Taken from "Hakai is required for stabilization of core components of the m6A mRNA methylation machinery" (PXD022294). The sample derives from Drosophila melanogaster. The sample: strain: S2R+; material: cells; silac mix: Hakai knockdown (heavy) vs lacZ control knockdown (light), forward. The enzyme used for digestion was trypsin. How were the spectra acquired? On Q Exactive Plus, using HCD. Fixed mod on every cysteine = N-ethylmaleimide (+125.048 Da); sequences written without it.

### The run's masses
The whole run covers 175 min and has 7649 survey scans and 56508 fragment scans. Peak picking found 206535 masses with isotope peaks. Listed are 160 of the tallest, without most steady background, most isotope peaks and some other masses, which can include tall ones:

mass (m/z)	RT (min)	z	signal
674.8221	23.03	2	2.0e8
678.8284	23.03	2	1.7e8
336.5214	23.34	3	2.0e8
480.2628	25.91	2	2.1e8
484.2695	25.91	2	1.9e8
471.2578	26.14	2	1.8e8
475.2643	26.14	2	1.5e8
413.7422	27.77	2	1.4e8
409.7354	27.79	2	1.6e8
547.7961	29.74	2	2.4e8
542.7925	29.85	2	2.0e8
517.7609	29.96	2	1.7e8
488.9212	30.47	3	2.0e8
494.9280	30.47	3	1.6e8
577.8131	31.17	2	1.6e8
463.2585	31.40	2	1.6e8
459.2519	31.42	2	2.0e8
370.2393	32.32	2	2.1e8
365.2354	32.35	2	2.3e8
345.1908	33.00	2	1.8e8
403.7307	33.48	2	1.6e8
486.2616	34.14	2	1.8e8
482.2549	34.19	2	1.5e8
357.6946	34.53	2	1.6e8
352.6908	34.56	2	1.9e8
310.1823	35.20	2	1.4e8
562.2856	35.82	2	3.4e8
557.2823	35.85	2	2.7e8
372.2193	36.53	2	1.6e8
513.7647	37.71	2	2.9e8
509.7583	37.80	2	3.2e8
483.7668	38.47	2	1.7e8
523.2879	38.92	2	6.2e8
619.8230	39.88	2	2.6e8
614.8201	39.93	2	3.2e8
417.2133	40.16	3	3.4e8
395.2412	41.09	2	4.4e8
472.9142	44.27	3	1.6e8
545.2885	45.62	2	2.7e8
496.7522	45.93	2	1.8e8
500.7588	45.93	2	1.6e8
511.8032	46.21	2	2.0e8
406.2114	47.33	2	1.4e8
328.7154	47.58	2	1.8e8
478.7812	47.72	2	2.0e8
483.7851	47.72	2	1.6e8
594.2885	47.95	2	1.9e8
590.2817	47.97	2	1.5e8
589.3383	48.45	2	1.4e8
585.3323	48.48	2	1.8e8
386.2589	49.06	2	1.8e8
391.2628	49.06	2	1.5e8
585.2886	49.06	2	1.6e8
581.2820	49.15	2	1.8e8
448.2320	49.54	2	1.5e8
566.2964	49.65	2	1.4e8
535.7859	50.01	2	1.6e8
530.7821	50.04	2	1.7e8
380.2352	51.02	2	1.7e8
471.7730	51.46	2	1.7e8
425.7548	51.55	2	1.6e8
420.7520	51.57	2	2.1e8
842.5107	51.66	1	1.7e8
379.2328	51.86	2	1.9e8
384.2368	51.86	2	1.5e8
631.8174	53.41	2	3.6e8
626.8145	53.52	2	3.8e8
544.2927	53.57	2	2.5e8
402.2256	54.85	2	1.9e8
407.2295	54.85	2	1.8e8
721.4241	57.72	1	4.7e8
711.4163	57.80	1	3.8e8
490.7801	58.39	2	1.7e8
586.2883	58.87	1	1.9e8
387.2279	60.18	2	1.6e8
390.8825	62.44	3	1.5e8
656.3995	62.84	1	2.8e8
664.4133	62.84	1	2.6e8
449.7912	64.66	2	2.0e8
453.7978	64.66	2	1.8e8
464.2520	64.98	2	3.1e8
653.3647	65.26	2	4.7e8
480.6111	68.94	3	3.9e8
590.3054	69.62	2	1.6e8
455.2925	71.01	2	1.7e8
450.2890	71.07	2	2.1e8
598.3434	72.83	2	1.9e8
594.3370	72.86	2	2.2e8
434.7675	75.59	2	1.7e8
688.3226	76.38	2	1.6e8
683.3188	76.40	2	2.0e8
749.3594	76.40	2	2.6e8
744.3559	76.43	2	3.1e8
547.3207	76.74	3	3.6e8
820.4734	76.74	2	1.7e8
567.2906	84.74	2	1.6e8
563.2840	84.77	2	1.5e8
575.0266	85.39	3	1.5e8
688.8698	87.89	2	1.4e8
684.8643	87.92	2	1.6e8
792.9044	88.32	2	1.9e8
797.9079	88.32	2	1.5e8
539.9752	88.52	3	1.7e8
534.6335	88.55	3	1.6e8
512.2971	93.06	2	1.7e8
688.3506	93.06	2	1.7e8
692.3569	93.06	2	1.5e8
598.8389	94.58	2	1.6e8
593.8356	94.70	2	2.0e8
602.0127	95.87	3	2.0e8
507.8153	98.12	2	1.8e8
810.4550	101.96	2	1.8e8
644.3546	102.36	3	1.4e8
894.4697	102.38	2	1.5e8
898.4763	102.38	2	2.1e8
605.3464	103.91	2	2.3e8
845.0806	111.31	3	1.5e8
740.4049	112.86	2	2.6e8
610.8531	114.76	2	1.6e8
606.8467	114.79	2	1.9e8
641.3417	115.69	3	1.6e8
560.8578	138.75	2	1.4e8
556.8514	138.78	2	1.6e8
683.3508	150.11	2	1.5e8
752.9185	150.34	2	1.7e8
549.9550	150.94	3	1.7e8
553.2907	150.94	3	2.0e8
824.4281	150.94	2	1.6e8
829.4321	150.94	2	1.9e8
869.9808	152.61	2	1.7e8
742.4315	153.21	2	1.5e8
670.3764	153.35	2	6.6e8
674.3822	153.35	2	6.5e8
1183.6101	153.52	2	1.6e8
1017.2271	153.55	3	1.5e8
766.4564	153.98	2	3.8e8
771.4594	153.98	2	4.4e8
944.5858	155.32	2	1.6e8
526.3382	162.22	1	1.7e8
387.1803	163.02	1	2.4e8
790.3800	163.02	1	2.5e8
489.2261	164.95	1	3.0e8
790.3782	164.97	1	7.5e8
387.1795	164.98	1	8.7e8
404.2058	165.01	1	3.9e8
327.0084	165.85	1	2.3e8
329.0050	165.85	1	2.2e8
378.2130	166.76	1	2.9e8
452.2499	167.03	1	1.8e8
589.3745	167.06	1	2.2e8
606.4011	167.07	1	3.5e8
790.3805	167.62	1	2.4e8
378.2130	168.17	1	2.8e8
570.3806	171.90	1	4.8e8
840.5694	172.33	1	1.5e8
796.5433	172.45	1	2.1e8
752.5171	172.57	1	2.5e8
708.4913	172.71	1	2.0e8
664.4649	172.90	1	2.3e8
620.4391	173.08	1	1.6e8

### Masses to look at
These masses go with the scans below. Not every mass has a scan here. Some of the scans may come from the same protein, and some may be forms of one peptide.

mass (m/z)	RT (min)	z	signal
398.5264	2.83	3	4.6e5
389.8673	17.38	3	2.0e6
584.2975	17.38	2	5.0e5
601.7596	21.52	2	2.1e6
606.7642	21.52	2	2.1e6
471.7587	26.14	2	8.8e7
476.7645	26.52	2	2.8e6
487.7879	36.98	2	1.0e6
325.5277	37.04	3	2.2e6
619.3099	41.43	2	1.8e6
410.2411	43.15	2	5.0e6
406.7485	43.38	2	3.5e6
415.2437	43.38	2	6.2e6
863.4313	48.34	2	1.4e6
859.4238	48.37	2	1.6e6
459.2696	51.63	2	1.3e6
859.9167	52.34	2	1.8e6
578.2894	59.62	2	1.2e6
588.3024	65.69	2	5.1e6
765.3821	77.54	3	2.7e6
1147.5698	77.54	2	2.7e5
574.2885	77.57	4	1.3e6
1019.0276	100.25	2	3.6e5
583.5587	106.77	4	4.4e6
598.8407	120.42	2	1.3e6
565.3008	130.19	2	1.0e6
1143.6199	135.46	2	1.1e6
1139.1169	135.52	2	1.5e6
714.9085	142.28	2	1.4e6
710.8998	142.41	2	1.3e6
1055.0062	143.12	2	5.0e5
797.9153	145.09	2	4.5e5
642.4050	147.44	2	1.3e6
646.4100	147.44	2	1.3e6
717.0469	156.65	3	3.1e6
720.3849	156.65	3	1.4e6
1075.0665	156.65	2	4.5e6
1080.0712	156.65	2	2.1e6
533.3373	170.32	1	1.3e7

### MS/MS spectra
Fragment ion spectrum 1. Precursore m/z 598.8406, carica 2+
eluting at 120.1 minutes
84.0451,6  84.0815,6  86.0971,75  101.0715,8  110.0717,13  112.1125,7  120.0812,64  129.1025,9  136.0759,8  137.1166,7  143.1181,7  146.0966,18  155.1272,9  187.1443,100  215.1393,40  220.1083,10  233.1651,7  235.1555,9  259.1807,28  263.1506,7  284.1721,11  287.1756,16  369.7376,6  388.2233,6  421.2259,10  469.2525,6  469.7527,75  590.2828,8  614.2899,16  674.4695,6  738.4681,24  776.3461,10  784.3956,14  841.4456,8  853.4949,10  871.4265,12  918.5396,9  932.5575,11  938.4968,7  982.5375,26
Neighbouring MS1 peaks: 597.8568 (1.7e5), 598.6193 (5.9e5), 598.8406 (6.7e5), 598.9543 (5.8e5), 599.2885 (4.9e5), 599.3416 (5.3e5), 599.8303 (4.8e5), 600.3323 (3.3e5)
Top hit: TLEDPLM(ox)LIK(+8)
How sure: uncertain, 55%
Matched peaks: 84.05 -> imm(E-H2O), 86.10 -> imm(L/I), 137.12 -> y1-H2O, 155.13 -> y1, 187.14 -> a2, 215.14 -> b2, 369.74 -> y6^2+, 674.47 -> y6-CH4SO, 738.47 -> y6, 853.49 -> y7, 918.54 -> y8-CH4SO, 982.54 -> y8

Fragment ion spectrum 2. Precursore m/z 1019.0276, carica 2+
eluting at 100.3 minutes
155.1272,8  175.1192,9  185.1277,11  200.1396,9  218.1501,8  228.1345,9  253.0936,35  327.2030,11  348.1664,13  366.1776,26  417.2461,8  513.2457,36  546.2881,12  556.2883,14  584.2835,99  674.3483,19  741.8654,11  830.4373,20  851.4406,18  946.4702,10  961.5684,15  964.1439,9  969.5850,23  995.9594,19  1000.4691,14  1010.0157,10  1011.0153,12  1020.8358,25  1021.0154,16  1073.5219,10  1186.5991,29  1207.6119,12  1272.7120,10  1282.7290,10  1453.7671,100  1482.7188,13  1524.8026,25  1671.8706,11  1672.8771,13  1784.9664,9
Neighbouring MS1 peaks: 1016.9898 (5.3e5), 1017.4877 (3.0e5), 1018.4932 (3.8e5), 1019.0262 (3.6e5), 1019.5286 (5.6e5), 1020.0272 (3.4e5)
Top hit: HDLFAPAVIQDGVGAEAQAK
How sure: secure, 99%
Matched peaks: 200.14 -> y2-H2O, 218.15 -> y2, 228.13 -> int. VGA, 253.09 -> b2, 348.17 -> b3-H2O, 366.18 -> b3, 417.25 -> y4, 513.25 -> b4, 546.29 -> y5, 556.29 -> a5, 584.28 -> b5, 674.35 -> y7, 830.44 -> y9, 851.44 -> b8, 1010.02 -> p-H2O^2+, 1073.52 -> y11, 1186.60 -> y12, 1207.61 -> b11, 1453.77 -> y15, 1524.80 -> y16, 1671.87 -> y17, 1672.88 -> y17 M+1, 1784.97 -> y18

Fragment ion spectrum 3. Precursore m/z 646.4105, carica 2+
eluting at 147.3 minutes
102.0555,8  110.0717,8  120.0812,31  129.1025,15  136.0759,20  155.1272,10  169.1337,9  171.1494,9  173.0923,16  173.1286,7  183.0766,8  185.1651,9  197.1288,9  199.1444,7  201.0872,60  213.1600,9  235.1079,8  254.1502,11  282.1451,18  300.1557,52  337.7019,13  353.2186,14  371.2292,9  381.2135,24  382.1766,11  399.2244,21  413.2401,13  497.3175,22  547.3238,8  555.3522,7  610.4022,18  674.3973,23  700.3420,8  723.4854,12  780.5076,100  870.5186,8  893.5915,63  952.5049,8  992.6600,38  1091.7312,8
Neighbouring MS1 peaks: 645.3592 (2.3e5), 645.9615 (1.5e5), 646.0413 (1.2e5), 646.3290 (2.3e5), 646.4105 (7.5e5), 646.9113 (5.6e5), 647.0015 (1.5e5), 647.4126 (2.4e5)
Top hit: EAVVLGLLTQLK(+8)
How sure: secure, 99%
Matched peaks: 102.06 -> a1, 155.13 -> y1, 171.15 -> int. VV-CO, 173.09 -> a2, 183.08 -> b2-H2O, 185.17 -> int. VL-CO, 199.14 -> int. VV, 201.09 -> b2, 213.16 -> int. VL, 282.15 -> b3-H2O, 300.16 -> b3, 371.23 -> a4, 381.21 -> b4-H2O, 399.22 -> b4, 497.32 -> y4, 610.40 -> y5, 723.49 -> y6, 780.51 -> y7, 893.59 -> y8, 992.66 -> y9, 1091.73 -> y10

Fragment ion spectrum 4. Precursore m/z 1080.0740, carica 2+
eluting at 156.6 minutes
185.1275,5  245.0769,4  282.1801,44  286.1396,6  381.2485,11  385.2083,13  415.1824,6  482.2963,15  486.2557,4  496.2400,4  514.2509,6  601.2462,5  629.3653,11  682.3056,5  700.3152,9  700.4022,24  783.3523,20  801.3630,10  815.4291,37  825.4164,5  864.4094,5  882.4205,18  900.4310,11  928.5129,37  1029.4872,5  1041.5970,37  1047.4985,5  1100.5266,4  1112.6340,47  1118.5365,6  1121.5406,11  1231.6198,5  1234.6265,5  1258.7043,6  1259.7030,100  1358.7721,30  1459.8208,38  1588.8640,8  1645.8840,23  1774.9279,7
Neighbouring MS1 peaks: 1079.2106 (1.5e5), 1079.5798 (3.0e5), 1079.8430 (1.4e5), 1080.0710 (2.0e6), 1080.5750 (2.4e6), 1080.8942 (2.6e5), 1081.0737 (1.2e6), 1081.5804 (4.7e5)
Top hit: VGLDEGETVFALIDAFTVPR(+10)
How sure: secure, 99%
Matched peaks: 185.13 -> y1, 245.08 -> int. DE, 282.18 -> y2, 286.14 -> int. GLD, 381.25 -> y3, 385.21 -> b4, 415.18 -> int. GLDE, 482.30 -> y4, 486.26 -> a5, 496.24 -> b5-H2O, 514.25 -> b5, 629.37 -> y5, 682.31 -> b7-H2O, 700.32 -> b7, 700.40 -> y6, 783.35 -> b8-H2O, 801.36 -> b8, 815.43 -> y7, 882.42 -> b9-H2O, 900.43 -> b9, 928.51 -> y8, 1029.49 -> b10-H2O, 1041.60 -> y9, 1047.50 -> b10, 1100.53 -> b11-H2O, 1112.63 -> y10, 1118.54 -> b11, 1231.62 -> b12, 1259.70 -> y11, 1358.77 -> y12, 1459.82 -> y13, 1588.86 -> y14, 1645.88 -> y15, 1774.93 -> y16

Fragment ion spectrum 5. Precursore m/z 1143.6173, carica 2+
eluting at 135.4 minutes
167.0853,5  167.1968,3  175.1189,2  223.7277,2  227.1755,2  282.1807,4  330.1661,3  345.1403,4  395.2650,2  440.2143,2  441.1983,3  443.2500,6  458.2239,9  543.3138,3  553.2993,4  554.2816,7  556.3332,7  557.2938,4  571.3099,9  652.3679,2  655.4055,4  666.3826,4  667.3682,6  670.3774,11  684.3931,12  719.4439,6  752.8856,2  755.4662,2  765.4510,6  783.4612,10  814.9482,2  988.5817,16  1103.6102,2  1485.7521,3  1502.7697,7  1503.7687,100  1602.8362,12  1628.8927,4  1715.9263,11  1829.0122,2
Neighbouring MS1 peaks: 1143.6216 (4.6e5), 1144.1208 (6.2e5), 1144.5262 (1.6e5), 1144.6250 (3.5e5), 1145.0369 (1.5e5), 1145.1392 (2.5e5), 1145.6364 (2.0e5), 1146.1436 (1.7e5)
Top hit: QTDLILVPSSEDPTAPNILPR(+10)
How sure: secure, 99%
Matched peaks: 227.18 -> int. LI, 282.18 -> y2, 330.17 -> int. TDL, 345.14 -> b3, 395.27 -> y3, 440.21 -> b4-H2O, 441.20 -> b4-NH3, 443.25 -> int. TDLI, 458.22 -> b4, 543.31 -> a5, 553.30 -> b5-H2O, 554.28 -> b5-NH3, 571.31 -> b5, 666.38 -> b6-H2O, 667.37 -> b6-NH3, 684.39 -> b6, 719.44 -> y6, 755.47 -> a7, 765.45 -> b7-H2O, 783.46 -> b7, 988.58 -> y9, 1103.61 -> y10, 1485.75 -> y14-H2O, 1503.77 -> y14, 1602.84 -> y15, 1715.93 -> y16, 1829.01 -> y17

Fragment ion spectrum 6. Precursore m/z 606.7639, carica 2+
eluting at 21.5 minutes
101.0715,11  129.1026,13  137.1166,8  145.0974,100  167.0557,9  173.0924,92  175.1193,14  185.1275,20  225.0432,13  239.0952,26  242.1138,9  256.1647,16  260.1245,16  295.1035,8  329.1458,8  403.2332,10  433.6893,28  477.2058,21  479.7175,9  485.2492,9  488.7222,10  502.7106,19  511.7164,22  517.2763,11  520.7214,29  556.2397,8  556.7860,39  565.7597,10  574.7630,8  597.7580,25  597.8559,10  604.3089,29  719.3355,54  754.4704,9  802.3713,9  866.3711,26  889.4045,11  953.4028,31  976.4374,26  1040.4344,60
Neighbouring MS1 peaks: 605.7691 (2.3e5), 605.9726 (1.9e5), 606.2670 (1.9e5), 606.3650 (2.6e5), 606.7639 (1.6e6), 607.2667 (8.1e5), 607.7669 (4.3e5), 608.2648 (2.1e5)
Top hit: TASSM(ox)DSNFAR(+10)
How sure: secure, 99%
Matched peaks: 145.10 -> a2, 173.09 -> b2, 185.13 -> y1, 242.11 -> b3-H2O, 256.16 -> y2, 260.12 -> b3, 329.15 -> b4-H2O, 403.23 -> y3, 433.69 -> y7^2+, 477.21 -> y8^2+, 488.72 -> y9-CH4SO^2+, 511.72 -> y9-H2O^2+, 517.28 -> y4, 520.72 -> y9^2+, 556.24 -> y10^2+, 574.76 -> p-CH4SO^2+, 597.76 -> p-H2O^2+, 604.31 -> y5, 719.34 -> y6, 802.37 -> y7-CH4SO, 866.37 -> y7, 889.40 -> y8-CH4SO, 953.40 -> y8, 976.44 -> y9-CH4SO, 1040.43 -> y9

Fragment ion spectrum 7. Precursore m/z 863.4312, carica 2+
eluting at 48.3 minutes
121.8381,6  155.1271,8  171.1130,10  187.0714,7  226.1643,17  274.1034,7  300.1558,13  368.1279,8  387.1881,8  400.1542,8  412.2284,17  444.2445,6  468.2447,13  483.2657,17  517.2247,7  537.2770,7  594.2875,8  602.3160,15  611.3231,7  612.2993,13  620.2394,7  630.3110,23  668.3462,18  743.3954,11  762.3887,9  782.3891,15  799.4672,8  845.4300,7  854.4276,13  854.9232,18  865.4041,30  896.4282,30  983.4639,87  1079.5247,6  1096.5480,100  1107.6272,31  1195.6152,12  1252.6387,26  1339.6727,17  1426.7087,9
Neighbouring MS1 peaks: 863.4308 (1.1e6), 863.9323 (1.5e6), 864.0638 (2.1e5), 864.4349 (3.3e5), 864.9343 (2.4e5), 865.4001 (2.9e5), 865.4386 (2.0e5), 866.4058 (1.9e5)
Top hit: LGESSGVLSNNGGAAGEAK(+8)
How sure: secure, 99%
Matched peaks: 155.13 -> y1, 171.11 -> b2, 187.07 -> int. GE, 226.16 -> y2, 274.10 -> int. GES, 300.16 -> b3, 387.19 -> b4, 412.23 -> y4, 483.27 -> y5, 537.28 -> y6-NH3, 602.32 -> a7, 611.32 -> y7, 612.30 -> b7-H2O, 630.31 -> b7, 668.35 -> y8, 743.40 -> b8, 782.39 -> y9, 854.43 -> p-H2O^2+, 854.92 -> p-NH3^2+, 896.43 -> y10, 983.46 -> y11, 1079.52 -> y12-NH3, 1096.55 -> y12, 1195.62 -> y13, 1252.64 -> y14, 1339.67 -> y15, 1426.71 -> y16

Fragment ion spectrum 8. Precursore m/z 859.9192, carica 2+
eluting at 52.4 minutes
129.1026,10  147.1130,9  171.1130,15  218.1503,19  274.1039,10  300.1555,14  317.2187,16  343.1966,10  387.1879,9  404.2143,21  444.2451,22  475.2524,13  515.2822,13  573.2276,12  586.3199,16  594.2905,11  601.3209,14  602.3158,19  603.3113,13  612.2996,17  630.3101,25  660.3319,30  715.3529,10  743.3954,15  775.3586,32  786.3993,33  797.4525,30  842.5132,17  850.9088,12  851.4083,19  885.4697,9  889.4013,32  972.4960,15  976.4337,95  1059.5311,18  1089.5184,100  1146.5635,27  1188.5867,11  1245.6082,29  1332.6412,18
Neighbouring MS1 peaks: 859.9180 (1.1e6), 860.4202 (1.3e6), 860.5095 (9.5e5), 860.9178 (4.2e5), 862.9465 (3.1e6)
Against scan 7, this peptide measures about 7.02 Da lighter. Shared peaks include scan 7's b2, b3, b4, b7 and b8. Shifted by that mass: scan 7's y9 to 775.36, y10 to 889.40, y11 to 976.43, y12 to 1089.52, y13 to 1188.59.
Top hit: LGESSGVLSNN(deam)GGAAGEAK
How sure: secure, 98%
Matched peaks: 129.10 -> y1-H2O, 147.11 -> y1, 171.11 -> b2, 218.15 -> y2, 274.10 -> int. GES, 300.16 -> b3, 387.19 -> b4, 404.21 -> y4, 475.25 -> y5, 602.32 -> a7, 603.31 -> y7, 612.30 -> b7-H2O, 630.31 -> b7, 660.33 -> y8, 743.40 -> b8, 775.36 -> y9, 850.91 -> p-H2O^2+, 851.41 -> p-NH3^2+, 889.40 -> y10, 976.43 -> y11, 1089.52 -> y12, 1188.59 -> y13, 1245.61 -> y14, 1332.64 -> y15

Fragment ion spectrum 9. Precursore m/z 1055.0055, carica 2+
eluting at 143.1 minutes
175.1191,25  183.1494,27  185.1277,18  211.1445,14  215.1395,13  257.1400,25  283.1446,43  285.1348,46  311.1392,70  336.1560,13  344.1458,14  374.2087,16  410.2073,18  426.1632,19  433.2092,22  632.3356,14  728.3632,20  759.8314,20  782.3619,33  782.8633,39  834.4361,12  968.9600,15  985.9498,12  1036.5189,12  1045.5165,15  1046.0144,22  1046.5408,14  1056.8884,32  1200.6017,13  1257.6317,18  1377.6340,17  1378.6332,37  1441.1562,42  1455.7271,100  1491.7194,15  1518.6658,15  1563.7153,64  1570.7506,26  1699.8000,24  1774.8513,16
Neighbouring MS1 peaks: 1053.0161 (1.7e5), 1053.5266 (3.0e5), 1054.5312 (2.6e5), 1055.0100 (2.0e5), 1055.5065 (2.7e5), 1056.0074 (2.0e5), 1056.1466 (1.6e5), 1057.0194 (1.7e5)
Top hit: FYVEDPTGCVQLDLTGAR
How sure: probable, 90%
Matched peaks: 175.12 -> y1, 283.14 -> a2, 311.14 -> b2, 344.15 -> int. VED, 410.21 -> b3, 632.34 -> y6, 728.36 -> y13^2+, 1200.60 -> y10, 1257.63 -> y11, 1455.73 -> y13, 1570.75 -> y14, 1699.80 -> y15

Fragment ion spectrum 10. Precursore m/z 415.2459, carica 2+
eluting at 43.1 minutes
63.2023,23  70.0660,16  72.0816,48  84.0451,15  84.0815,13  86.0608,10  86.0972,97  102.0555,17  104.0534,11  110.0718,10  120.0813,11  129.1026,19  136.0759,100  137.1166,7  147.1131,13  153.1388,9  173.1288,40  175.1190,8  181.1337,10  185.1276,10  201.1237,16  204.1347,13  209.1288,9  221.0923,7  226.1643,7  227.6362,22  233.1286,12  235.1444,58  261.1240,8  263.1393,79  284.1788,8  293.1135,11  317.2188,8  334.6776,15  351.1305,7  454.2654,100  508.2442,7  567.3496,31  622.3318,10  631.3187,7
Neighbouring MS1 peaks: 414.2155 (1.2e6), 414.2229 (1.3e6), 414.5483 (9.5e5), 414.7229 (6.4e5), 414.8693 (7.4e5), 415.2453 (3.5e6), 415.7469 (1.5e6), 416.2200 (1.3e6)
Top hit: VYIPATR(+10)
How sure: favoured, 80%
Matched peaks: 70.07 -> imm(P), 72.08 -> imm(V), 86.10 -> imm(L/I), 136.08 -> imm(Y), 185.13 -> y1, 227.64 -> y4^2+, 235.14 -> a2, 263.14 -> b2, 284.18 -> y5^2+, 454.27 -> y4, 567.35 -> y5

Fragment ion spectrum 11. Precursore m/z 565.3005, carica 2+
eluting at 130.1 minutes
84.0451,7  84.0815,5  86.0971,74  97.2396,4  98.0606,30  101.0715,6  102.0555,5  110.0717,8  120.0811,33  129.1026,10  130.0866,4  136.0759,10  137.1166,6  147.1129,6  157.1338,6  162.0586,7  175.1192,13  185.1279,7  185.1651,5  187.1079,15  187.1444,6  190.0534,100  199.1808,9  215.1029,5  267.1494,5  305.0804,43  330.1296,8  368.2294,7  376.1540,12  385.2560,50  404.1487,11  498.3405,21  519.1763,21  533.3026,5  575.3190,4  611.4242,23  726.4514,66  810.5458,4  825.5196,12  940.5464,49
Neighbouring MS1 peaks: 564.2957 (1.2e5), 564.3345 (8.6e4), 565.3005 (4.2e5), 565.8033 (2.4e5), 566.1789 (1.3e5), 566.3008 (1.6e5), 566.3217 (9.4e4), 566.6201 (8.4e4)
Top hit: (ac)-M(ox)DVDLLPLR
How sure: secure, 99%
Matched peaks: 86.10 -> imm(L/I), 162.06 -> a1, 175.12 -> y1, 187.11 -> int. DV-CO, 190.05 -> b1, 215.10 -> int. DV, 305.08 -> b2, 330.13 -> int. DVD, 368.23 -> y3-NH3, 376.15 -> a3, 385.26 -> y3, 404.15 -> b3, 498.34 -> y4, 519.18 -> b4, 533.30 -> p-CH4SO^2+, 611.42 -> y5, 726.45 -> y6, 825.52 -> y7, 940.55 -> y8

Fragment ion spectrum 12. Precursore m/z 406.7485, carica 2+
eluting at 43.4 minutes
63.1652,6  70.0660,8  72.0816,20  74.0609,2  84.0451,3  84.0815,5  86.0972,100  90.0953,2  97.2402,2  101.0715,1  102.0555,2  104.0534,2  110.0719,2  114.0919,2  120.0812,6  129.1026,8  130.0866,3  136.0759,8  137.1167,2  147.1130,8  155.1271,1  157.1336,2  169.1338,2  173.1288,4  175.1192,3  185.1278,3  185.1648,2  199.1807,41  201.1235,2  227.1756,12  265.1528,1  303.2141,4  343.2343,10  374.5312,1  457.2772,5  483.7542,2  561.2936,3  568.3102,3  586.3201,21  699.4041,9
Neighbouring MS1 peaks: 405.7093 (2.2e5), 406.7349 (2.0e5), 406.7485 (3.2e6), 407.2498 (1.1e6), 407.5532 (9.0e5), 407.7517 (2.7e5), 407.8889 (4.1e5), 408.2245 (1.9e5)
Top hit: LLENPVK
How sure: secure, 99%
Matched peaks: 70.07 -> imm(P), 72.08 -> imm(V), 84.05 -> imm(E-H2O), 84.08 -> imm(K-NH3), 86.10 -> imm(L/I), 102.06 -> imm(E), 129.10 -> y1-H2O, 130.09 -> y1-NH3, 147.11 -> y1, 199.18 -> a2, 227.18 -> b2, 343.23 -> y3, 457.28 -> y4, 568.31 -> y5-H2O, 586.32 -> y5, 699.40 -> y6

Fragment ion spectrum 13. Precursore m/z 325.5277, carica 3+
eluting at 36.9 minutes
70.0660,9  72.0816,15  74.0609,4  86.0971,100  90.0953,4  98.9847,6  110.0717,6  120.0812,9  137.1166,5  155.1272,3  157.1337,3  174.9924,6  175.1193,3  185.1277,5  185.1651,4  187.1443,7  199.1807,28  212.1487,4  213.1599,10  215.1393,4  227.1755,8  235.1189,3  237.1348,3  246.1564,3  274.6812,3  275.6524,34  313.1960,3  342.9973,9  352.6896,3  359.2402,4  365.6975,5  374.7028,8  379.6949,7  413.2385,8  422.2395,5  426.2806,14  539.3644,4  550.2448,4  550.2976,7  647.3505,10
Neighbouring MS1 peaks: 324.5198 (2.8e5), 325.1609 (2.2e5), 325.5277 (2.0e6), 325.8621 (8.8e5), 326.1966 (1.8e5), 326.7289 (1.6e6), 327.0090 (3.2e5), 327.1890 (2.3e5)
Top hit: LLTPHVER(+10)
How sure: secure, 99%
Matched peaks: 70.07 -> imm(P), 72.08 -> imm(V), 74.06 -> imm(T), 86.10 -> imm(L/I), 110.07 -> imm(H), 185.13 -> y1, 187.14 -> int. LT-CO, 199.18 -> a2, 215.14 -> int. LT, 227.18 -> b2, 235.12 -> int. PH, 237.13 -> int. HV, 275.65 -> y4^2+, 365.70 -> y6-H2O^2+, 374.70 -> y6^2+, 413.24 -> y3, 422.24 -> y7-H2O^2+, 550.30 -> y4, 647.35 -> y5

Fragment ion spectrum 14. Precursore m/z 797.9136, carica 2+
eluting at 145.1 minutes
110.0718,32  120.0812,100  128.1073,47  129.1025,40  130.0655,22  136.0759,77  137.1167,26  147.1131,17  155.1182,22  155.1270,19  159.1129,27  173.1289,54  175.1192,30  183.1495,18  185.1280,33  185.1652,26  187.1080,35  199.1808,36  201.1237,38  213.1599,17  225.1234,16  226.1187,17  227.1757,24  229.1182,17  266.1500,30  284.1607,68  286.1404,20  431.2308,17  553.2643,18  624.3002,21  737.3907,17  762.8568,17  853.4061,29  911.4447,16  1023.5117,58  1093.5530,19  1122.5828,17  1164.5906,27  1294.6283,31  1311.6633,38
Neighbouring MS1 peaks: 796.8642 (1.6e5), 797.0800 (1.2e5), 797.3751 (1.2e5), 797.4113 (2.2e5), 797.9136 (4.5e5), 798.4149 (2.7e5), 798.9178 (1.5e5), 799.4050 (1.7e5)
Top hit: (ac)-LQFAENLLATSAM(ox)K
How sure: probable, 85%
Matched peaks: 120.08 -> imm(F), 128.11 -> a1, 129.10 -> y1-H2O, 147.11 -> y1, 266.15 -> b2-H2O, 284.16 -> b2, 431.23 -> b3, 553.26 -> y5, 624.30 -> y6, 737.39 -> y7, 1093.55 -> y10, 1164.59 -> y11, 1294.63 -> y12-NH3, 1311.66 -> y12

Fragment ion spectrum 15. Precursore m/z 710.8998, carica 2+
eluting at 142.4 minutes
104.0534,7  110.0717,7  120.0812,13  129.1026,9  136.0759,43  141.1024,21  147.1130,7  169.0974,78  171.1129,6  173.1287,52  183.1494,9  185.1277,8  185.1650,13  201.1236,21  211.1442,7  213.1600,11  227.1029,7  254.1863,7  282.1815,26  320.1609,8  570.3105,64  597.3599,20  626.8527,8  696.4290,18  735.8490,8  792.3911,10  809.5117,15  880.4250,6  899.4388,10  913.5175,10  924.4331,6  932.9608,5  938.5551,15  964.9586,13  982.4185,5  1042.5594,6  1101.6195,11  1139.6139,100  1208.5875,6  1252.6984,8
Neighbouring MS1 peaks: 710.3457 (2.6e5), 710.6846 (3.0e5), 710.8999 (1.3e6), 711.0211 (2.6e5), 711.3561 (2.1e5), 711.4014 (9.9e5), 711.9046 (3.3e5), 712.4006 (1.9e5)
Top hit: APIPECLAAGLLK
How sure: probable, 90%
Matched peaks: 129.10 -> y1-H2O, 141.10 -> a2, 147.11 -> y1, 169.10 -> b2, 171.11 -> int. GL, 183.15 -> int. PI-CO, 185.13 -> int. LA, 211.14 -> int. PI, 227.10 -> int. PE, 254.19 -> a3, 282.18 -> b3, 570.31 -> y10^2+, 626.85 -> y11^2+, 913.52 -> y8, 1042.56 -> y9, 1139.61 -> y10, 1252.70 -> y11

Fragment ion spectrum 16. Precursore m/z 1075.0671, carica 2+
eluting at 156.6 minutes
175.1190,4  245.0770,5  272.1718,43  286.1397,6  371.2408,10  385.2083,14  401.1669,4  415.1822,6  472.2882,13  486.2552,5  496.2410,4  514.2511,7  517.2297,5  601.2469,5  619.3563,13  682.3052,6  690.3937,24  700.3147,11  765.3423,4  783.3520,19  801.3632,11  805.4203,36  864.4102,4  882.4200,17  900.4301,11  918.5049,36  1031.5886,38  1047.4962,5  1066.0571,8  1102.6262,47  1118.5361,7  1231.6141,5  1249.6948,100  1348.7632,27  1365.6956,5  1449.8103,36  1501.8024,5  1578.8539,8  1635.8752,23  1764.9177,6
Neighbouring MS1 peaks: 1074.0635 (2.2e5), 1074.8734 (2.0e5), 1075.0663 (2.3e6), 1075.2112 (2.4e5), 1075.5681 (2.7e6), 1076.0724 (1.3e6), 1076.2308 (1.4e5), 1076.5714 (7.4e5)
Compared with scan 4, this peptide measures about 10.01 Da lighter. Recurring here: scan 4's b4, b5, b7, b8, b9, b10, b11 and b12. Moved by the same mass: scan 4's y1 to 175.12, y2 to 272.17, y3 to 371.24, y4 to 472.29, y5 to 619.36.
Top hit: VGLDEGETVFALIDAFTVPR
How sure: secure, 99%
Matched peaks: 175.12 -> y1, 245.08 -> int. DE, 272.17 -> y2, 286.14 -> int. GLD, 371.24 -> y3, 385.21 -> b4, 415.18 -> int. GLDE, 472.29 -> y4, 486.26 -> a5, 496.24 -> b5-H2O, 514.25 -> b5, 619.36 -> y5, 682.31 -> b7-H2O, 690.39 -> y6, 700.31 -> b7, 783.35 -> b8-H2O, 801.36 -> b8, 805.42 -> y7, 882.42 -> b9-H2O, 900.43 -> b9, 918.50 -> y8, 1031.59 -> y9, 1047.50 -> b10, 1066.06 -> p-H2O^2+, 1102.63 -> y10, 1118.54 -> b11, 1231.61 -> b12, 1249.69 -> y11, 1348.76 -> y12, 1449.81 -> y13, 1578.85 -> y14, 1635.88 -> y15, 1764.92 -> y16

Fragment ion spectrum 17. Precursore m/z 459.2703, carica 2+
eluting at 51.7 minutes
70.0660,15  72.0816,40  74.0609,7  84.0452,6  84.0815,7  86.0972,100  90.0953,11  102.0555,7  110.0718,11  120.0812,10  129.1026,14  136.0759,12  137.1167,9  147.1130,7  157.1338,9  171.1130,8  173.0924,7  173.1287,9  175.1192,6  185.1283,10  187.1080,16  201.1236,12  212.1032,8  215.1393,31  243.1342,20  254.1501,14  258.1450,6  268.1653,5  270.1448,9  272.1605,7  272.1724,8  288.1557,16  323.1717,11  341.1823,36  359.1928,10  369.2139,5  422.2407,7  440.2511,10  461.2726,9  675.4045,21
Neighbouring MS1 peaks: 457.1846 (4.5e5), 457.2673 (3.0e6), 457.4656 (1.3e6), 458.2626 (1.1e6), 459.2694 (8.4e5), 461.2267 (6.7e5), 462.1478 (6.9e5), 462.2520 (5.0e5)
Top hit: LETILNSK
How sure: probable, 90%
Matched peaks: 74.06 -> imm(T), 84.05 -> imm(E-H2O), 84.08 -> imm(K-NH3), 86.10 -> imm(L/I), 102.06 -> imm(E), 129.10 -> y1-H2O, 147.11 -> y1, 215.14 -> a2, 243.13 -> b2, 461.27 -> y4, 675.40 -> y6

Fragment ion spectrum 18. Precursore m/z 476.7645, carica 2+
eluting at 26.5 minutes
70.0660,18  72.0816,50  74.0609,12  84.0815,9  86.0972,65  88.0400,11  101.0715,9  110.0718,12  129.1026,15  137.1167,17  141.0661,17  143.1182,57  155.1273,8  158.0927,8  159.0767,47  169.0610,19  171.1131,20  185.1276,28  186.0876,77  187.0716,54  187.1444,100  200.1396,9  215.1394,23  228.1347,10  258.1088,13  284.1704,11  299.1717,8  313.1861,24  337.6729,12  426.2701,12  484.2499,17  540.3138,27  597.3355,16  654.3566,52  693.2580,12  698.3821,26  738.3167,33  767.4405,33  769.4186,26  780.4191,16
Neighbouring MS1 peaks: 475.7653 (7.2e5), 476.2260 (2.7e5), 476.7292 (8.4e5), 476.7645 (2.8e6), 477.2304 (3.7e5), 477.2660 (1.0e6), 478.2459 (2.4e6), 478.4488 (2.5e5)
Top hit: ANLNNIQR(+10)
How sure: secure, 99%
Matched peaks: 86.10 -> imm(L/I), 101.07 -> imm(Q), 158.09 -> a2, 169.06 -> b2-NH3, 185.13 -> y1, 186.09 -> b2, 299.17 -> b3, 313.19 -> y2, 426.27 -> y3, 540.31 -> y4, 654.36 -> y5, 767.44 -> y6

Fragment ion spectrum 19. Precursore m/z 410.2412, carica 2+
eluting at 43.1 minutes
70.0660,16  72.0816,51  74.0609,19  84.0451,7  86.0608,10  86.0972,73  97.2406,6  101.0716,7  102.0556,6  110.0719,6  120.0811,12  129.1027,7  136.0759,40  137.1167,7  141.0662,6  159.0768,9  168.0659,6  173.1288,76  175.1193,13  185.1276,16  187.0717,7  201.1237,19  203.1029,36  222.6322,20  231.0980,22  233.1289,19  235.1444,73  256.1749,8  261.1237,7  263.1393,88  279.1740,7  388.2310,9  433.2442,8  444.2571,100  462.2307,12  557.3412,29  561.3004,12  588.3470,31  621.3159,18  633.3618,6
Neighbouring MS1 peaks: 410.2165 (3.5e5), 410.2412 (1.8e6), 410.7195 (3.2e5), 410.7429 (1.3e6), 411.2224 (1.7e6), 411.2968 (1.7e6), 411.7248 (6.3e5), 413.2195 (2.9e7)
Top hit: VYIPATR
How sure: probable, 85%
Matched peaks: 70.07 -> imm(P), 72.08 -> imm(V), 74.06 -> imm(T), 86.10 -> imm(L/I), 136.08 -> imm(Y), 175.12 -> y1, 222.63 -> y4^2+, 235.14 -> a2, 263.14 -> b2, 279.17 -> y5^2+, 444.26 -> y4, 557.34 -> y5

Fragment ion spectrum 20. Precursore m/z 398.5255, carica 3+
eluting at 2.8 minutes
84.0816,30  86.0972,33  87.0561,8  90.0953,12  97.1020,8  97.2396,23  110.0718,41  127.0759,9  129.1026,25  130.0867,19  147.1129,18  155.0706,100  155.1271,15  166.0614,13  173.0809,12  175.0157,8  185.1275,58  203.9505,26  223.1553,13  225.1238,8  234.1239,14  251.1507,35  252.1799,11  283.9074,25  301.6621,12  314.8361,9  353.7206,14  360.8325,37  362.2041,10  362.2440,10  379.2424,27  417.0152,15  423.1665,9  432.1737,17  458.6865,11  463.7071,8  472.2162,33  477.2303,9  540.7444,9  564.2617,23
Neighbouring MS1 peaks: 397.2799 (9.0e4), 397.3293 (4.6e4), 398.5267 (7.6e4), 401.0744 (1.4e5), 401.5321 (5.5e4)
Top hit: none found

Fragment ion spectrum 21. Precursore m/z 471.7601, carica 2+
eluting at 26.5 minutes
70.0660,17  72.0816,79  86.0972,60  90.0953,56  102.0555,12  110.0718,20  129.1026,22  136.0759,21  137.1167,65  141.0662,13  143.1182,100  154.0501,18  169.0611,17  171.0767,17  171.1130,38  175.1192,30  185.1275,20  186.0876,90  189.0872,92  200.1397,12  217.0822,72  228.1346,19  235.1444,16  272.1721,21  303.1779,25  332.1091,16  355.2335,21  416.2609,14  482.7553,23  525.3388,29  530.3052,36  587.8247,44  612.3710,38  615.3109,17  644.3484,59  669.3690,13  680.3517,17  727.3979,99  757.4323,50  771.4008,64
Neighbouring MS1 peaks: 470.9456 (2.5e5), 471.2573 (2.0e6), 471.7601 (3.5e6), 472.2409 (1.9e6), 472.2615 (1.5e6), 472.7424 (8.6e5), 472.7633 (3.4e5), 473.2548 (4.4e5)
Relative to scan 18, this peptide measures about 10.01 Da lighter. Shared peaks include scan 18's b2. Moved by the same mass: scan 18's y1 to 175.12, y2 to 303.18, y3 to 416.26, y4 to 530.31, y5 to 644.35.
Top hit: ANLNNIQR
How sure: secure, 99%
Matched peaks: 86.10 -> imm(L/I), 169.06 -> b2-NH3, 175.12 -> y1, 186.09 -> b2, 303.18 -> y2, 416.26 -> y3, 530.31 -> y4, 644.35 -> y5, 757.43 -> y6

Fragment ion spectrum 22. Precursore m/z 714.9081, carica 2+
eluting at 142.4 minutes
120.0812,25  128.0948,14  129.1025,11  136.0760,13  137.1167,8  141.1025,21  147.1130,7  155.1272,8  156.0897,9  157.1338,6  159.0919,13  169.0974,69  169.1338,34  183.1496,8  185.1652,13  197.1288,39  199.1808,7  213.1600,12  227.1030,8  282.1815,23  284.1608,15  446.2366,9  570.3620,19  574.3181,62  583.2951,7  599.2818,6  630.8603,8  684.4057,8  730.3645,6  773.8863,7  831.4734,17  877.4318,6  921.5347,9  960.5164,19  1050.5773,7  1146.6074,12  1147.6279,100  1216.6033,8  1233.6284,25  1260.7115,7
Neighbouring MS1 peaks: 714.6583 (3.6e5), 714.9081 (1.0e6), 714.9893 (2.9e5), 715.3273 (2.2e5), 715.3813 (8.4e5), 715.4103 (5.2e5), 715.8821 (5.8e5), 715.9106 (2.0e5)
Against scan 15, the neutral mass is about 8.02 Da heavier. The peaks in common include that scan's b2 and b3. Shifted by that mass, divided by the ion's charge: that scan's y1 to 155.13, y8 to 921.53, y9 to 1050.58, y10 to 1147.63, y10^2+ to 574.32.
Top hit: APIPECLAAGLLK(+8)
How sure: favoured, 80%
Matched peaks: 137.12 -> y1-H2O, 141.10 -> a2, 155.13 -> y1, 169.10 -> b2, 227.10 -> int. PE, 282.18 -> b3, 574.32 -> y10^2+, 630.86 -> y11^2+, 921.53 -> y8, 1050.58 -> y9, 1147.63 -> y10, 1260.71 -> y11

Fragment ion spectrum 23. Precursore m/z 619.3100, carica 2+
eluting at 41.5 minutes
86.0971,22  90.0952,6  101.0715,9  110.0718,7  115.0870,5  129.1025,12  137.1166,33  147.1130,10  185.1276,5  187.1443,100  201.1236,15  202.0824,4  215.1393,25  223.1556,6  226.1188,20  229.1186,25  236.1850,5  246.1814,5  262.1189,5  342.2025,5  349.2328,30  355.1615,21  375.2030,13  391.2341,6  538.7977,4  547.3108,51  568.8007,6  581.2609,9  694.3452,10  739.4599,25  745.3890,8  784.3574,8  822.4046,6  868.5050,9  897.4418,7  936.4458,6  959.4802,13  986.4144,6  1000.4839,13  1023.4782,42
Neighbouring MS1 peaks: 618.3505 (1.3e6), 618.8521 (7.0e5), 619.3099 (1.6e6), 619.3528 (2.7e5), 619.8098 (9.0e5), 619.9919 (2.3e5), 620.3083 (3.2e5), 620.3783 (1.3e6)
Top hit: TISNQLDM(ox)ATK
How sure: secure, 99%
Matched peaks: 86.10 -> imm(L/I), 101.07 -> imm(Q), 129.10 -> y1-H2O, 147.11 -> y1, 187.14 -> a2, 215.14 -> b2, 581.26 -> y5, 694.35 -> y6, 822.40 -> y7, 936.45 -> y8, 959.48 -> y9-CH4SO, 1023.48 -> y9

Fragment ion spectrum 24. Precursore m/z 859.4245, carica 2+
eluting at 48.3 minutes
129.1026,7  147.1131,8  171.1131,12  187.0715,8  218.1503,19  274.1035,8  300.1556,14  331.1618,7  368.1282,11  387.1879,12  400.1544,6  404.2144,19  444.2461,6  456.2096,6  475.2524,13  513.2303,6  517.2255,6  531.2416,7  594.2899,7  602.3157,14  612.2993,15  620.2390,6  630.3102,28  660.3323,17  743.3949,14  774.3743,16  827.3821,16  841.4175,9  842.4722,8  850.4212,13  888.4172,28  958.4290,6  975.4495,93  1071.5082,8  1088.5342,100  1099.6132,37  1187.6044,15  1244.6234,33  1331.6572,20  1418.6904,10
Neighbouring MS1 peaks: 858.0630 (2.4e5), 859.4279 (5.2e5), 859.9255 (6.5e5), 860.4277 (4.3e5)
Against scan 8, the neutral mass is about 0.99 Da lighter. Recurring here: scan 8's b4, b7, b8, y1, y2, y4, y5 and y8. Shifted by that mass: that scan's y9 to 774.37, y10 to 888.42, y11 to 975.45, y12 to 1088.53, y13 to 1187.60.
Top hit: LGESSGVLSNNGGAAGEAK
How sure: secure, 99%
Matched peaks: 129.10 -> y1-H2O, 147.11 -> y1, 171.11 -> b2, 187.07 -> int. GE, 218.15 -> y2, 274.10 -> int. GES, 300.16 -> b3, 331.16 -> int. SSGV, 387.19 -> b4, 404.21 -> y4, 456.21 -> b5-H2O, 475.25 -> y5, 513.23 -> b6-H2O, 531.24 -> b6, 602.32 -> a7, 612.30 -> b7-H2O, 630.31 -> b7, 660.33 -> y8, 743.39 -> b8, 774.37 -> y9, 850.42 -> p-H2O^2+, 888.42 -> y10, 958.43 -> y11-NH3, 975.45 -> y11, 1071.51 -> y12-NH3, 1088.53 -> y12, 1187.60 -> y13, 1244.62 -> y14, 1331.66 -> y15, 1418.69 -> y16

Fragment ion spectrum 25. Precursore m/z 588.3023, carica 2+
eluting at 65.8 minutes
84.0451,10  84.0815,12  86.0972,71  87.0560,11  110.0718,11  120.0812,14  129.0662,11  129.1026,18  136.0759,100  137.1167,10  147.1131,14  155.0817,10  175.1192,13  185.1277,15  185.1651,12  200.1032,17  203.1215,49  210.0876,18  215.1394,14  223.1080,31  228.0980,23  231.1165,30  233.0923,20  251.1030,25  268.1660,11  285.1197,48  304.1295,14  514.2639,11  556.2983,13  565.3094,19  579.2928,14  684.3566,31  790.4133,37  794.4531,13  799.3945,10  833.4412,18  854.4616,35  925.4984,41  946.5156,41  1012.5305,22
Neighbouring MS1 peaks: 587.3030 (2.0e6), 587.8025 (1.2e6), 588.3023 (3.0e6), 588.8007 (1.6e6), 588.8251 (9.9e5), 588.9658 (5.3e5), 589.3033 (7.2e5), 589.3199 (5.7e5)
Top hit: YSAGLQELER(+10)
How sure: secure, 99%
Matched peaks: 84.05 -> imm(E-H2O), 86.10 -> imm(L/I), 129.07 -> int. AG, 136.08 -> imm(Y), 185.13 -> y1, 223.11 -> a2, 233.09 -> b2-H2O, 251.10 -> b2, 304.13 -> b3-H2O, 556.30 -> y4, 579.29 -> p-H2O^2+, 684.36 -> y5, 854.46 -> y7, 925.50 -> y8, 1012.53 -> y9

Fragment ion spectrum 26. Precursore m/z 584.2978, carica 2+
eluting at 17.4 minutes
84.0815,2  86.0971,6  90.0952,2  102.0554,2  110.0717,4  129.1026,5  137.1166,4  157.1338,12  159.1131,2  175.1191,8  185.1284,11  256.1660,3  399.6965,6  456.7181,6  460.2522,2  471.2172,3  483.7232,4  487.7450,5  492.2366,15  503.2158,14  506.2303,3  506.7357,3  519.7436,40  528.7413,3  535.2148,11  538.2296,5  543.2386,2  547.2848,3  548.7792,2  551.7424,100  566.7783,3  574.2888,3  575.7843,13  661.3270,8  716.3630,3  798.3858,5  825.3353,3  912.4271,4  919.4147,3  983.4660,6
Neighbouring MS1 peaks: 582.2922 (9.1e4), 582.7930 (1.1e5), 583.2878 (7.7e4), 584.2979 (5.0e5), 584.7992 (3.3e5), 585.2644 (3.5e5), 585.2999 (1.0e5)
Top hit: AIANHNSIGDR
How sure: secure, 99%
Matched peaks: 86.10 -> imm(L/I), 110.07 -> imm(H), 157.13 -> a2, 175.12 -> y1, 185.13 -> b2, 256.17 -> b3, 399.70 -> y7^2+, 456.72 -> y8^2+, 460.25 -> y4, 483.72 -> y9-NH3^2+, 492.24 -> y9^2+, 547.28 -> y5, 548.78 -> y10^2+, 575.78 -> p-NH3^2+, 661.33 -> y6, 798.39 -> y7, 912.43 -> y8, 983.47 -> y9

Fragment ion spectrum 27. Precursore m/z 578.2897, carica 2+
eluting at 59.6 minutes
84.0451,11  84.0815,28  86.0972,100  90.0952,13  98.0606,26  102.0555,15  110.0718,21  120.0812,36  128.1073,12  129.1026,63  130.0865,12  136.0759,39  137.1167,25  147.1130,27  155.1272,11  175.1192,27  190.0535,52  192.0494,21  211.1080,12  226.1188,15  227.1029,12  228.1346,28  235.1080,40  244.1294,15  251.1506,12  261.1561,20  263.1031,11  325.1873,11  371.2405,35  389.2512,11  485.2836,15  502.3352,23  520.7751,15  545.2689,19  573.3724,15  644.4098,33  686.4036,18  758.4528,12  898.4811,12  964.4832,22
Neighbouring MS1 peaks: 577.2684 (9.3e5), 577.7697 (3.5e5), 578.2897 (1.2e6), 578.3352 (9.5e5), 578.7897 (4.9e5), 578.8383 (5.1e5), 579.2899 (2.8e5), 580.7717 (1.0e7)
Top hit: DFDKEFINK
How sure: secure, 99%
Matched peaks: 84.05 -> imm(E-H2O), 84.08 -> imm(K-NH3), 86.10 -> imm(L/I), 102.06 -> imm(E), 120.08 -> imm(F), 129.10 -> y1-H2O, 130.09 -> y1-NH3, 147.11 -> y1, 235.11 -> a2, 244.13 -> y2-NH3, 261.16 -> y2, 263.10 -> b2, 520.78 -> y8^2+

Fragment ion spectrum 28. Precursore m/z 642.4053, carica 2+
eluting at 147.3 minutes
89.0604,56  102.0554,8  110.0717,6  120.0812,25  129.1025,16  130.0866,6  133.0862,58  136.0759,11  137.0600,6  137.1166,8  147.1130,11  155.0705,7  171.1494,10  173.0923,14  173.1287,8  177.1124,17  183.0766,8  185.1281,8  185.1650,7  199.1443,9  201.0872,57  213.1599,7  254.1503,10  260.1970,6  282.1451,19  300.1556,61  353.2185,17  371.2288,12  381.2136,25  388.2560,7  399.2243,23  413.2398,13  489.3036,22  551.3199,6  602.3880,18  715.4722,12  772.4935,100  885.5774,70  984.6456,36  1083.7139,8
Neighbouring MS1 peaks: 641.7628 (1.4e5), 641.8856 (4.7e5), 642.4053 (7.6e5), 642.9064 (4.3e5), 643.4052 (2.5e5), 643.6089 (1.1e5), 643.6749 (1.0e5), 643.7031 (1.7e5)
Against scan 3, this peptide measures about 8.01 Da lighter. Shared peaks include that scan's b2, b3 and b4. Shifted by that mass: scan 3's y1 to 147.11, y4 to 489.30, y5 to 602.39, y6 to 715.47, y7 to 772.49.
Top hit: EAVVLGLLTQLK
How sure: secure, 99%
Matched peaks: 102.06 -> a1, 129.10 -> y1-H2O, 130.09 -> y1-NH3, 147.11 -> y1, 171.15 -> int. VV-CO, 173.09 -> a2, 183.08 -> b2-H2O, 185.17 -> int. VL-CO, 199.14 -> int. VV, 201.09 -> b2, 213.16 -> int. VL, 260.20 -> y2, 282.15 -> b3-H2O, 300.16 -> b3, 371.23 -> y3-NH3, 381.21 -> b4-H2O, 388.26 -> y3, 399.22 -> b4, 489.30 -> y4, 551.32 -> b6-H2O, 602.39 -> y5, 715.47 -> y6, 772.49 -> y7, 885.58 -> y8, 984.65 -> y9, 1083.71 -> y10

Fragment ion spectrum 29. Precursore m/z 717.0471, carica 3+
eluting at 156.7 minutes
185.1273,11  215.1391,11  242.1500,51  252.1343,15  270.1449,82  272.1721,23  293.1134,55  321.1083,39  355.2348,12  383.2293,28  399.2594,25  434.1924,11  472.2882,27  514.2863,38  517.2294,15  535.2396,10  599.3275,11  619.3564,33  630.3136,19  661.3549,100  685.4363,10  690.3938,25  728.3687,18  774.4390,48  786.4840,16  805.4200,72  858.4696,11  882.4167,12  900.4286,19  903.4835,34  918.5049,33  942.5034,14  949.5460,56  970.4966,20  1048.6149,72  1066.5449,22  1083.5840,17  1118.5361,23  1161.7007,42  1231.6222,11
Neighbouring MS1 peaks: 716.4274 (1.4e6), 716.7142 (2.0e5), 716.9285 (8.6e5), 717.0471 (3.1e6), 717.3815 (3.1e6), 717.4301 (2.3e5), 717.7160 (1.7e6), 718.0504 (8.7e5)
Same neutral mass as scan 16, at another charge and at about the same time. Shared peaks include that scan's b11, b12, y2, y4, y5, y6, y7 and y8.
Top hit: VGLDEGETVFALIDAFTVPR
How sure: probable, 90%
Matched peaks: 272.17 -> y2, 472.29 -> y4, 619.36 -> y5, 690.39 -> y6, 805.42 -> y7, 882.42 -> b9-H2O, 900.43 -> b9, 918.50 -> y8, 1118.54 -> b11, 1231.62 -> b12

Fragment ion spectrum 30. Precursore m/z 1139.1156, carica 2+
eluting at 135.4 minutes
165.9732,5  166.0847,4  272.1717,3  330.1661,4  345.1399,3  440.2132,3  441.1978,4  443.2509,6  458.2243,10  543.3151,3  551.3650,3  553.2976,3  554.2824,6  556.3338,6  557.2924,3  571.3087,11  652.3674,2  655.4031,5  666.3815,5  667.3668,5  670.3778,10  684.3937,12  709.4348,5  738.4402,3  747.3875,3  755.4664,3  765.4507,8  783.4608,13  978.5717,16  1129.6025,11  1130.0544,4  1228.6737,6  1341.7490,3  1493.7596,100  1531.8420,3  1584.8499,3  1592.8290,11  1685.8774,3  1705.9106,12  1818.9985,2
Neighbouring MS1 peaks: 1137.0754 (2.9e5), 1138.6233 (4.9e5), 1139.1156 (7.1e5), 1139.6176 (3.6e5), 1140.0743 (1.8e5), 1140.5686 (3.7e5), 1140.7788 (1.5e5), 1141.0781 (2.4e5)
Top hit: QTDLILVPSSEDPTAPNILPR picked at isotope +1
How sure: probable, 90%
Matched peaks: 272.17 -> y2, 330.17 -> int. TDL, 345.14 -> b3, 440.21 -> b4-H2O, 441.20 -> b4-NH3, 443.25 -> int. TDLI, 458.22 -> b4, 543.32 -> a5, 553.30 -> b5-H2O, 554.28 -> b5-NH3, 571.31 -> b5, 666.38 -> b6-H2O, 667.37 -> b6-NH3, 684.39 -> b6, 709.43 -> y6, 747.39 -> y14^2+, 755.47 -> a7, 765.45 -> b7-H2O, 783.46 -> b7, 978.57 -> y9, 1129.60 -> p-H2O^2+, 1493.76 -> y14, 1592.83 -> y15, 1705.91 -> y16, 1819.00 -> y17

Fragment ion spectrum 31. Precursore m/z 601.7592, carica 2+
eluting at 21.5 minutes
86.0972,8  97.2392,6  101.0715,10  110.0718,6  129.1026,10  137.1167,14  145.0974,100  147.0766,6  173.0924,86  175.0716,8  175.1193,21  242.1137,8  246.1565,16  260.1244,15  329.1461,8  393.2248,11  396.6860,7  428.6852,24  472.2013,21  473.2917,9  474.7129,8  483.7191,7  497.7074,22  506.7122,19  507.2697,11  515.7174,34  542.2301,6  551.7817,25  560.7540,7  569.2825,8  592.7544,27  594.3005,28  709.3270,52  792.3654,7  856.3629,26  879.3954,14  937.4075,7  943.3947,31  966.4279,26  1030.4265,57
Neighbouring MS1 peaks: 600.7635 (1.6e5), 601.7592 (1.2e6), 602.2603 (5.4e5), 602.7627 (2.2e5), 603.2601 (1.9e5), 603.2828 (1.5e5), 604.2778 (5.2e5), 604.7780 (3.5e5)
Relative to scan 6, the neutral mass is about 10.01 Da lighter. The peaks in common include that scan's b2 and b3. Shifted by that mass: scan 6's y1 to 175.12, y2 to 246.16, y3 to 393.22, y4 to 507.27, y5 to 594.30.
Top hit: TASSM(ox)DSNFAR
How sure: secure, 99%
Matched peaks: 145.10 -> a2, 147.08 -> int. SS-CO, 173.09 -> b2, 175.07 -> int. SS, 175.12 -> y1, 242.11 -> b3-H2O, 246.16 -> y2, 260.12 -> b3, 329.15 -> b4-H2O, 393.22 -> y3, 396.69 -> y7-CH4SO^2+, 428.69 -> y7^2+, 472.20 -> y8^2+, 483.72 -> y9-CH4SO^2+, 506.71 -> y9-H2O^2+, 507.27 -> y4, 515.72 -> y9^2+, 542.23 -> y10-H2O^2+, 592.75 -> p-H2O^2+, 594.30 -> y5, 709.33 -> y6, 792.37 -> y7-CH4SO, 856.36 -> y7, 879.40 -> y8-CH4SO, 943.39 -> y8, 966.43 -> y9-CH4SO, 1030.43 -> y9

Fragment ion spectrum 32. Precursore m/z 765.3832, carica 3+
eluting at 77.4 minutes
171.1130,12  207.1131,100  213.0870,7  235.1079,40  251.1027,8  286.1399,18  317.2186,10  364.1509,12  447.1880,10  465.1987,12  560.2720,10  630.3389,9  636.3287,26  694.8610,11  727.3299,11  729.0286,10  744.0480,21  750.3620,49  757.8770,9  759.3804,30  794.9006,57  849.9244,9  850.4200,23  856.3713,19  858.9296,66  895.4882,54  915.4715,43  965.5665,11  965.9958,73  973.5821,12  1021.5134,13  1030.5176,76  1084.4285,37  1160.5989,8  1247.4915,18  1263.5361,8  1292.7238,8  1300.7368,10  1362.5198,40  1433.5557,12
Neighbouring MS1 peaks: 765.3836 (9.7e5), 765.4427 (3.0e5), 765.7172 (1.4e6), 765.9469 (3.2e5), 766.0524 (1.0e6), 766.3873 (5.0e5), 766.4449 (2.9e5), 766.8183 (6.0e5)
Top hit: SFETLQAEESRQEQNTVGLK
How sure: probable, 90%
Matched peaks: 171.11 -> int. GL, 207.11 -> a2, 235.11 -> b2, 317.22 -> y3, 364.15 -> b3, 447.19 -> b4-H2O, 465.20 -> b4, 560.27 -> b5-H2O, 630.34 -> y11^2+, 694.86 -> y12^2+, 759.38 -> y13^2+, 794.90 -> y14^2+, 849.92 -> y15-H2O^2+, 850.42 -> y15-NH3^2+, 858.93 -> y15^2+, 915.47 -> y16^2+, 966.00 -> y17^2+, 1021.51 -> y18-H2O^2+, 1030.52 -> y18^2+

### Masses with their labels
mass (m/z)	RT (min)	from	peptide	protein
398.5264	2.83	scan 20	unlabelled	-
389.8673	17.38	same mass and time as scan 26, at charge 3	AIANHNSIGDR	Cwc25
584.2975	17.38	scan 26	AIANHNSIGDR	Cwc25
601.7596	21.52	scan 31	TASSM(ox)DSNFAR	Cwc25
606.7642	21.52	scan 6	TASSM(ox)DSNFAR(+10)	Cwc25
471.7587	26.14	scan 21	ANLNNIQR	Cwc25
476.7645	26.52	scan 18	ANLNNIQR(+10)	Cwc25
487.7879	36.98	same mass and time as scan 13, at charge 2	LLTPHVER(+10)	PolE2
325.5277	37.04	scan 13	LLTPHVER(+10)	PolE2
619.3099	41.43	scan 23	TISNQLDM(ox)ATK	Cwc25
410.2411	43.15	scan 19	VYIPATR	PolE2
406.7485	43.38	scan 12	LLENPVK	Cwc25
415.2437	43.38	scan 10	VYIPATR(+10) (uncertain)	PolE2, if the peptide is right
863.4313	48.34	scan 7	LGESSGVLSNNGGAAGEAK(+8)	Cwc25
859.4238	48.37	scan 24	LGESSGVLSNNGGAAGEAK	Cwc25
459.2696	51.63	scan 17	LETILNSK	Karybeta3
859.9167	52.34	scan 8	LGESSGVLSNN(deam)GGAAGEAK	Cwc25
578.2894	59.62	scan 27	DFDKEFINK	Cwc25
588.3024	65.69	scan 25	YSAGLQELER(+10)	PolE2
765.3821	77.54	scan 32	SFETLQAEESRQEQNTVGLK	Cwc25
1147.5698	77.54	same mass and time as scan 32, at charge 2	SFETLQAEESRQEQNTVGLK	Cwc25
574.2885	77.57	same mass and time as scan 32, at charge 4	SFETLQAEESRQEQNTVGLK	Cwc25
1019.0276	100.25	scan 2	HDLFAPAVIQDGVGAEAQAK	PolE2
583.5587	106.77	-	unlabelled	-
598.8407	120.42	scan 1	TLEDPLM(ox)LIK(+8) (uncertain)	Cwc25, if the peptide is right
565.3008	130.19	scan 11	(ac)-M(ox)DVDLLPLR	PolE2
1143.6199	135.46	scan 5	QTDLILVPSSEDPTAPNILPR(+10)	PolE2
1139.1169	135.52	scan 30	QTDLILVPSSEDPTAPNILPR picked at isotope +1	PolE2
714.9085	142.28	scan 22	APIPECLAAGLLK(+8) (uncertain)	PolE2, if the peptide is right
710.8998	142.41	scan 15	APIPECLAAGLLK	PolE2
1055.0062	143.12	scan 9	FYVEDPTGCVQLDLTGAR	PolE2
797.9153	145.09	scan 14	(ac)-LQFAENLLATSAM(ox)K	PolE2
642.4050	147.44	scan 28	EAVVLGLLTQLK	PolE2
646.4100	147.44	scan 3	EAVVLGLLTQLK(+8)	PolE2
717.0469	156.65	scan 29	VGLDEGETVFALIDAFTVPR	PolE2
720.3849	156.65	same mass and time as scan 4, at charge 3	VGLDEGETVFALIDAFTVPR(+10)	PolE2
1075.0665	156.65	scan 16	VGLDEGETVFALIDAFTVPR	PolE2
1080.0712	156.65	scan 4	VGLDEGETVFALIDAFTVPR(+10)	PolE2
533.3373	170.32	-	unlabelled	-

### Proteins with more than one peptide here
- Scans 2, 3, 4, 5, 9, 11, 13, 14, 15, 16, 19, 25, 28, 29 and 30: 11 peptides of DNA polymerase epsilon subunit 2 (PolE2, Q9VRQ7). These scans cover residues 1-9, 59-66, 79-98, 142-161, 165-190, 194-211, 270-279, 354-387 and 507-513 of its 525 residues. Scans 10 and 22 may belong here too.
- Scans 6, 7, 8, 12, 18, 21, 23, 24, 26, 27, 31 and 32: 8 peptides of Cwc25 (Cwc25, Q9VQF5). These scans cover residues 56-74, 100-119, 171-177, 265-275, 476-484, 489-499 and 502-520 of its 521 residues. Scan 1 may belong here too.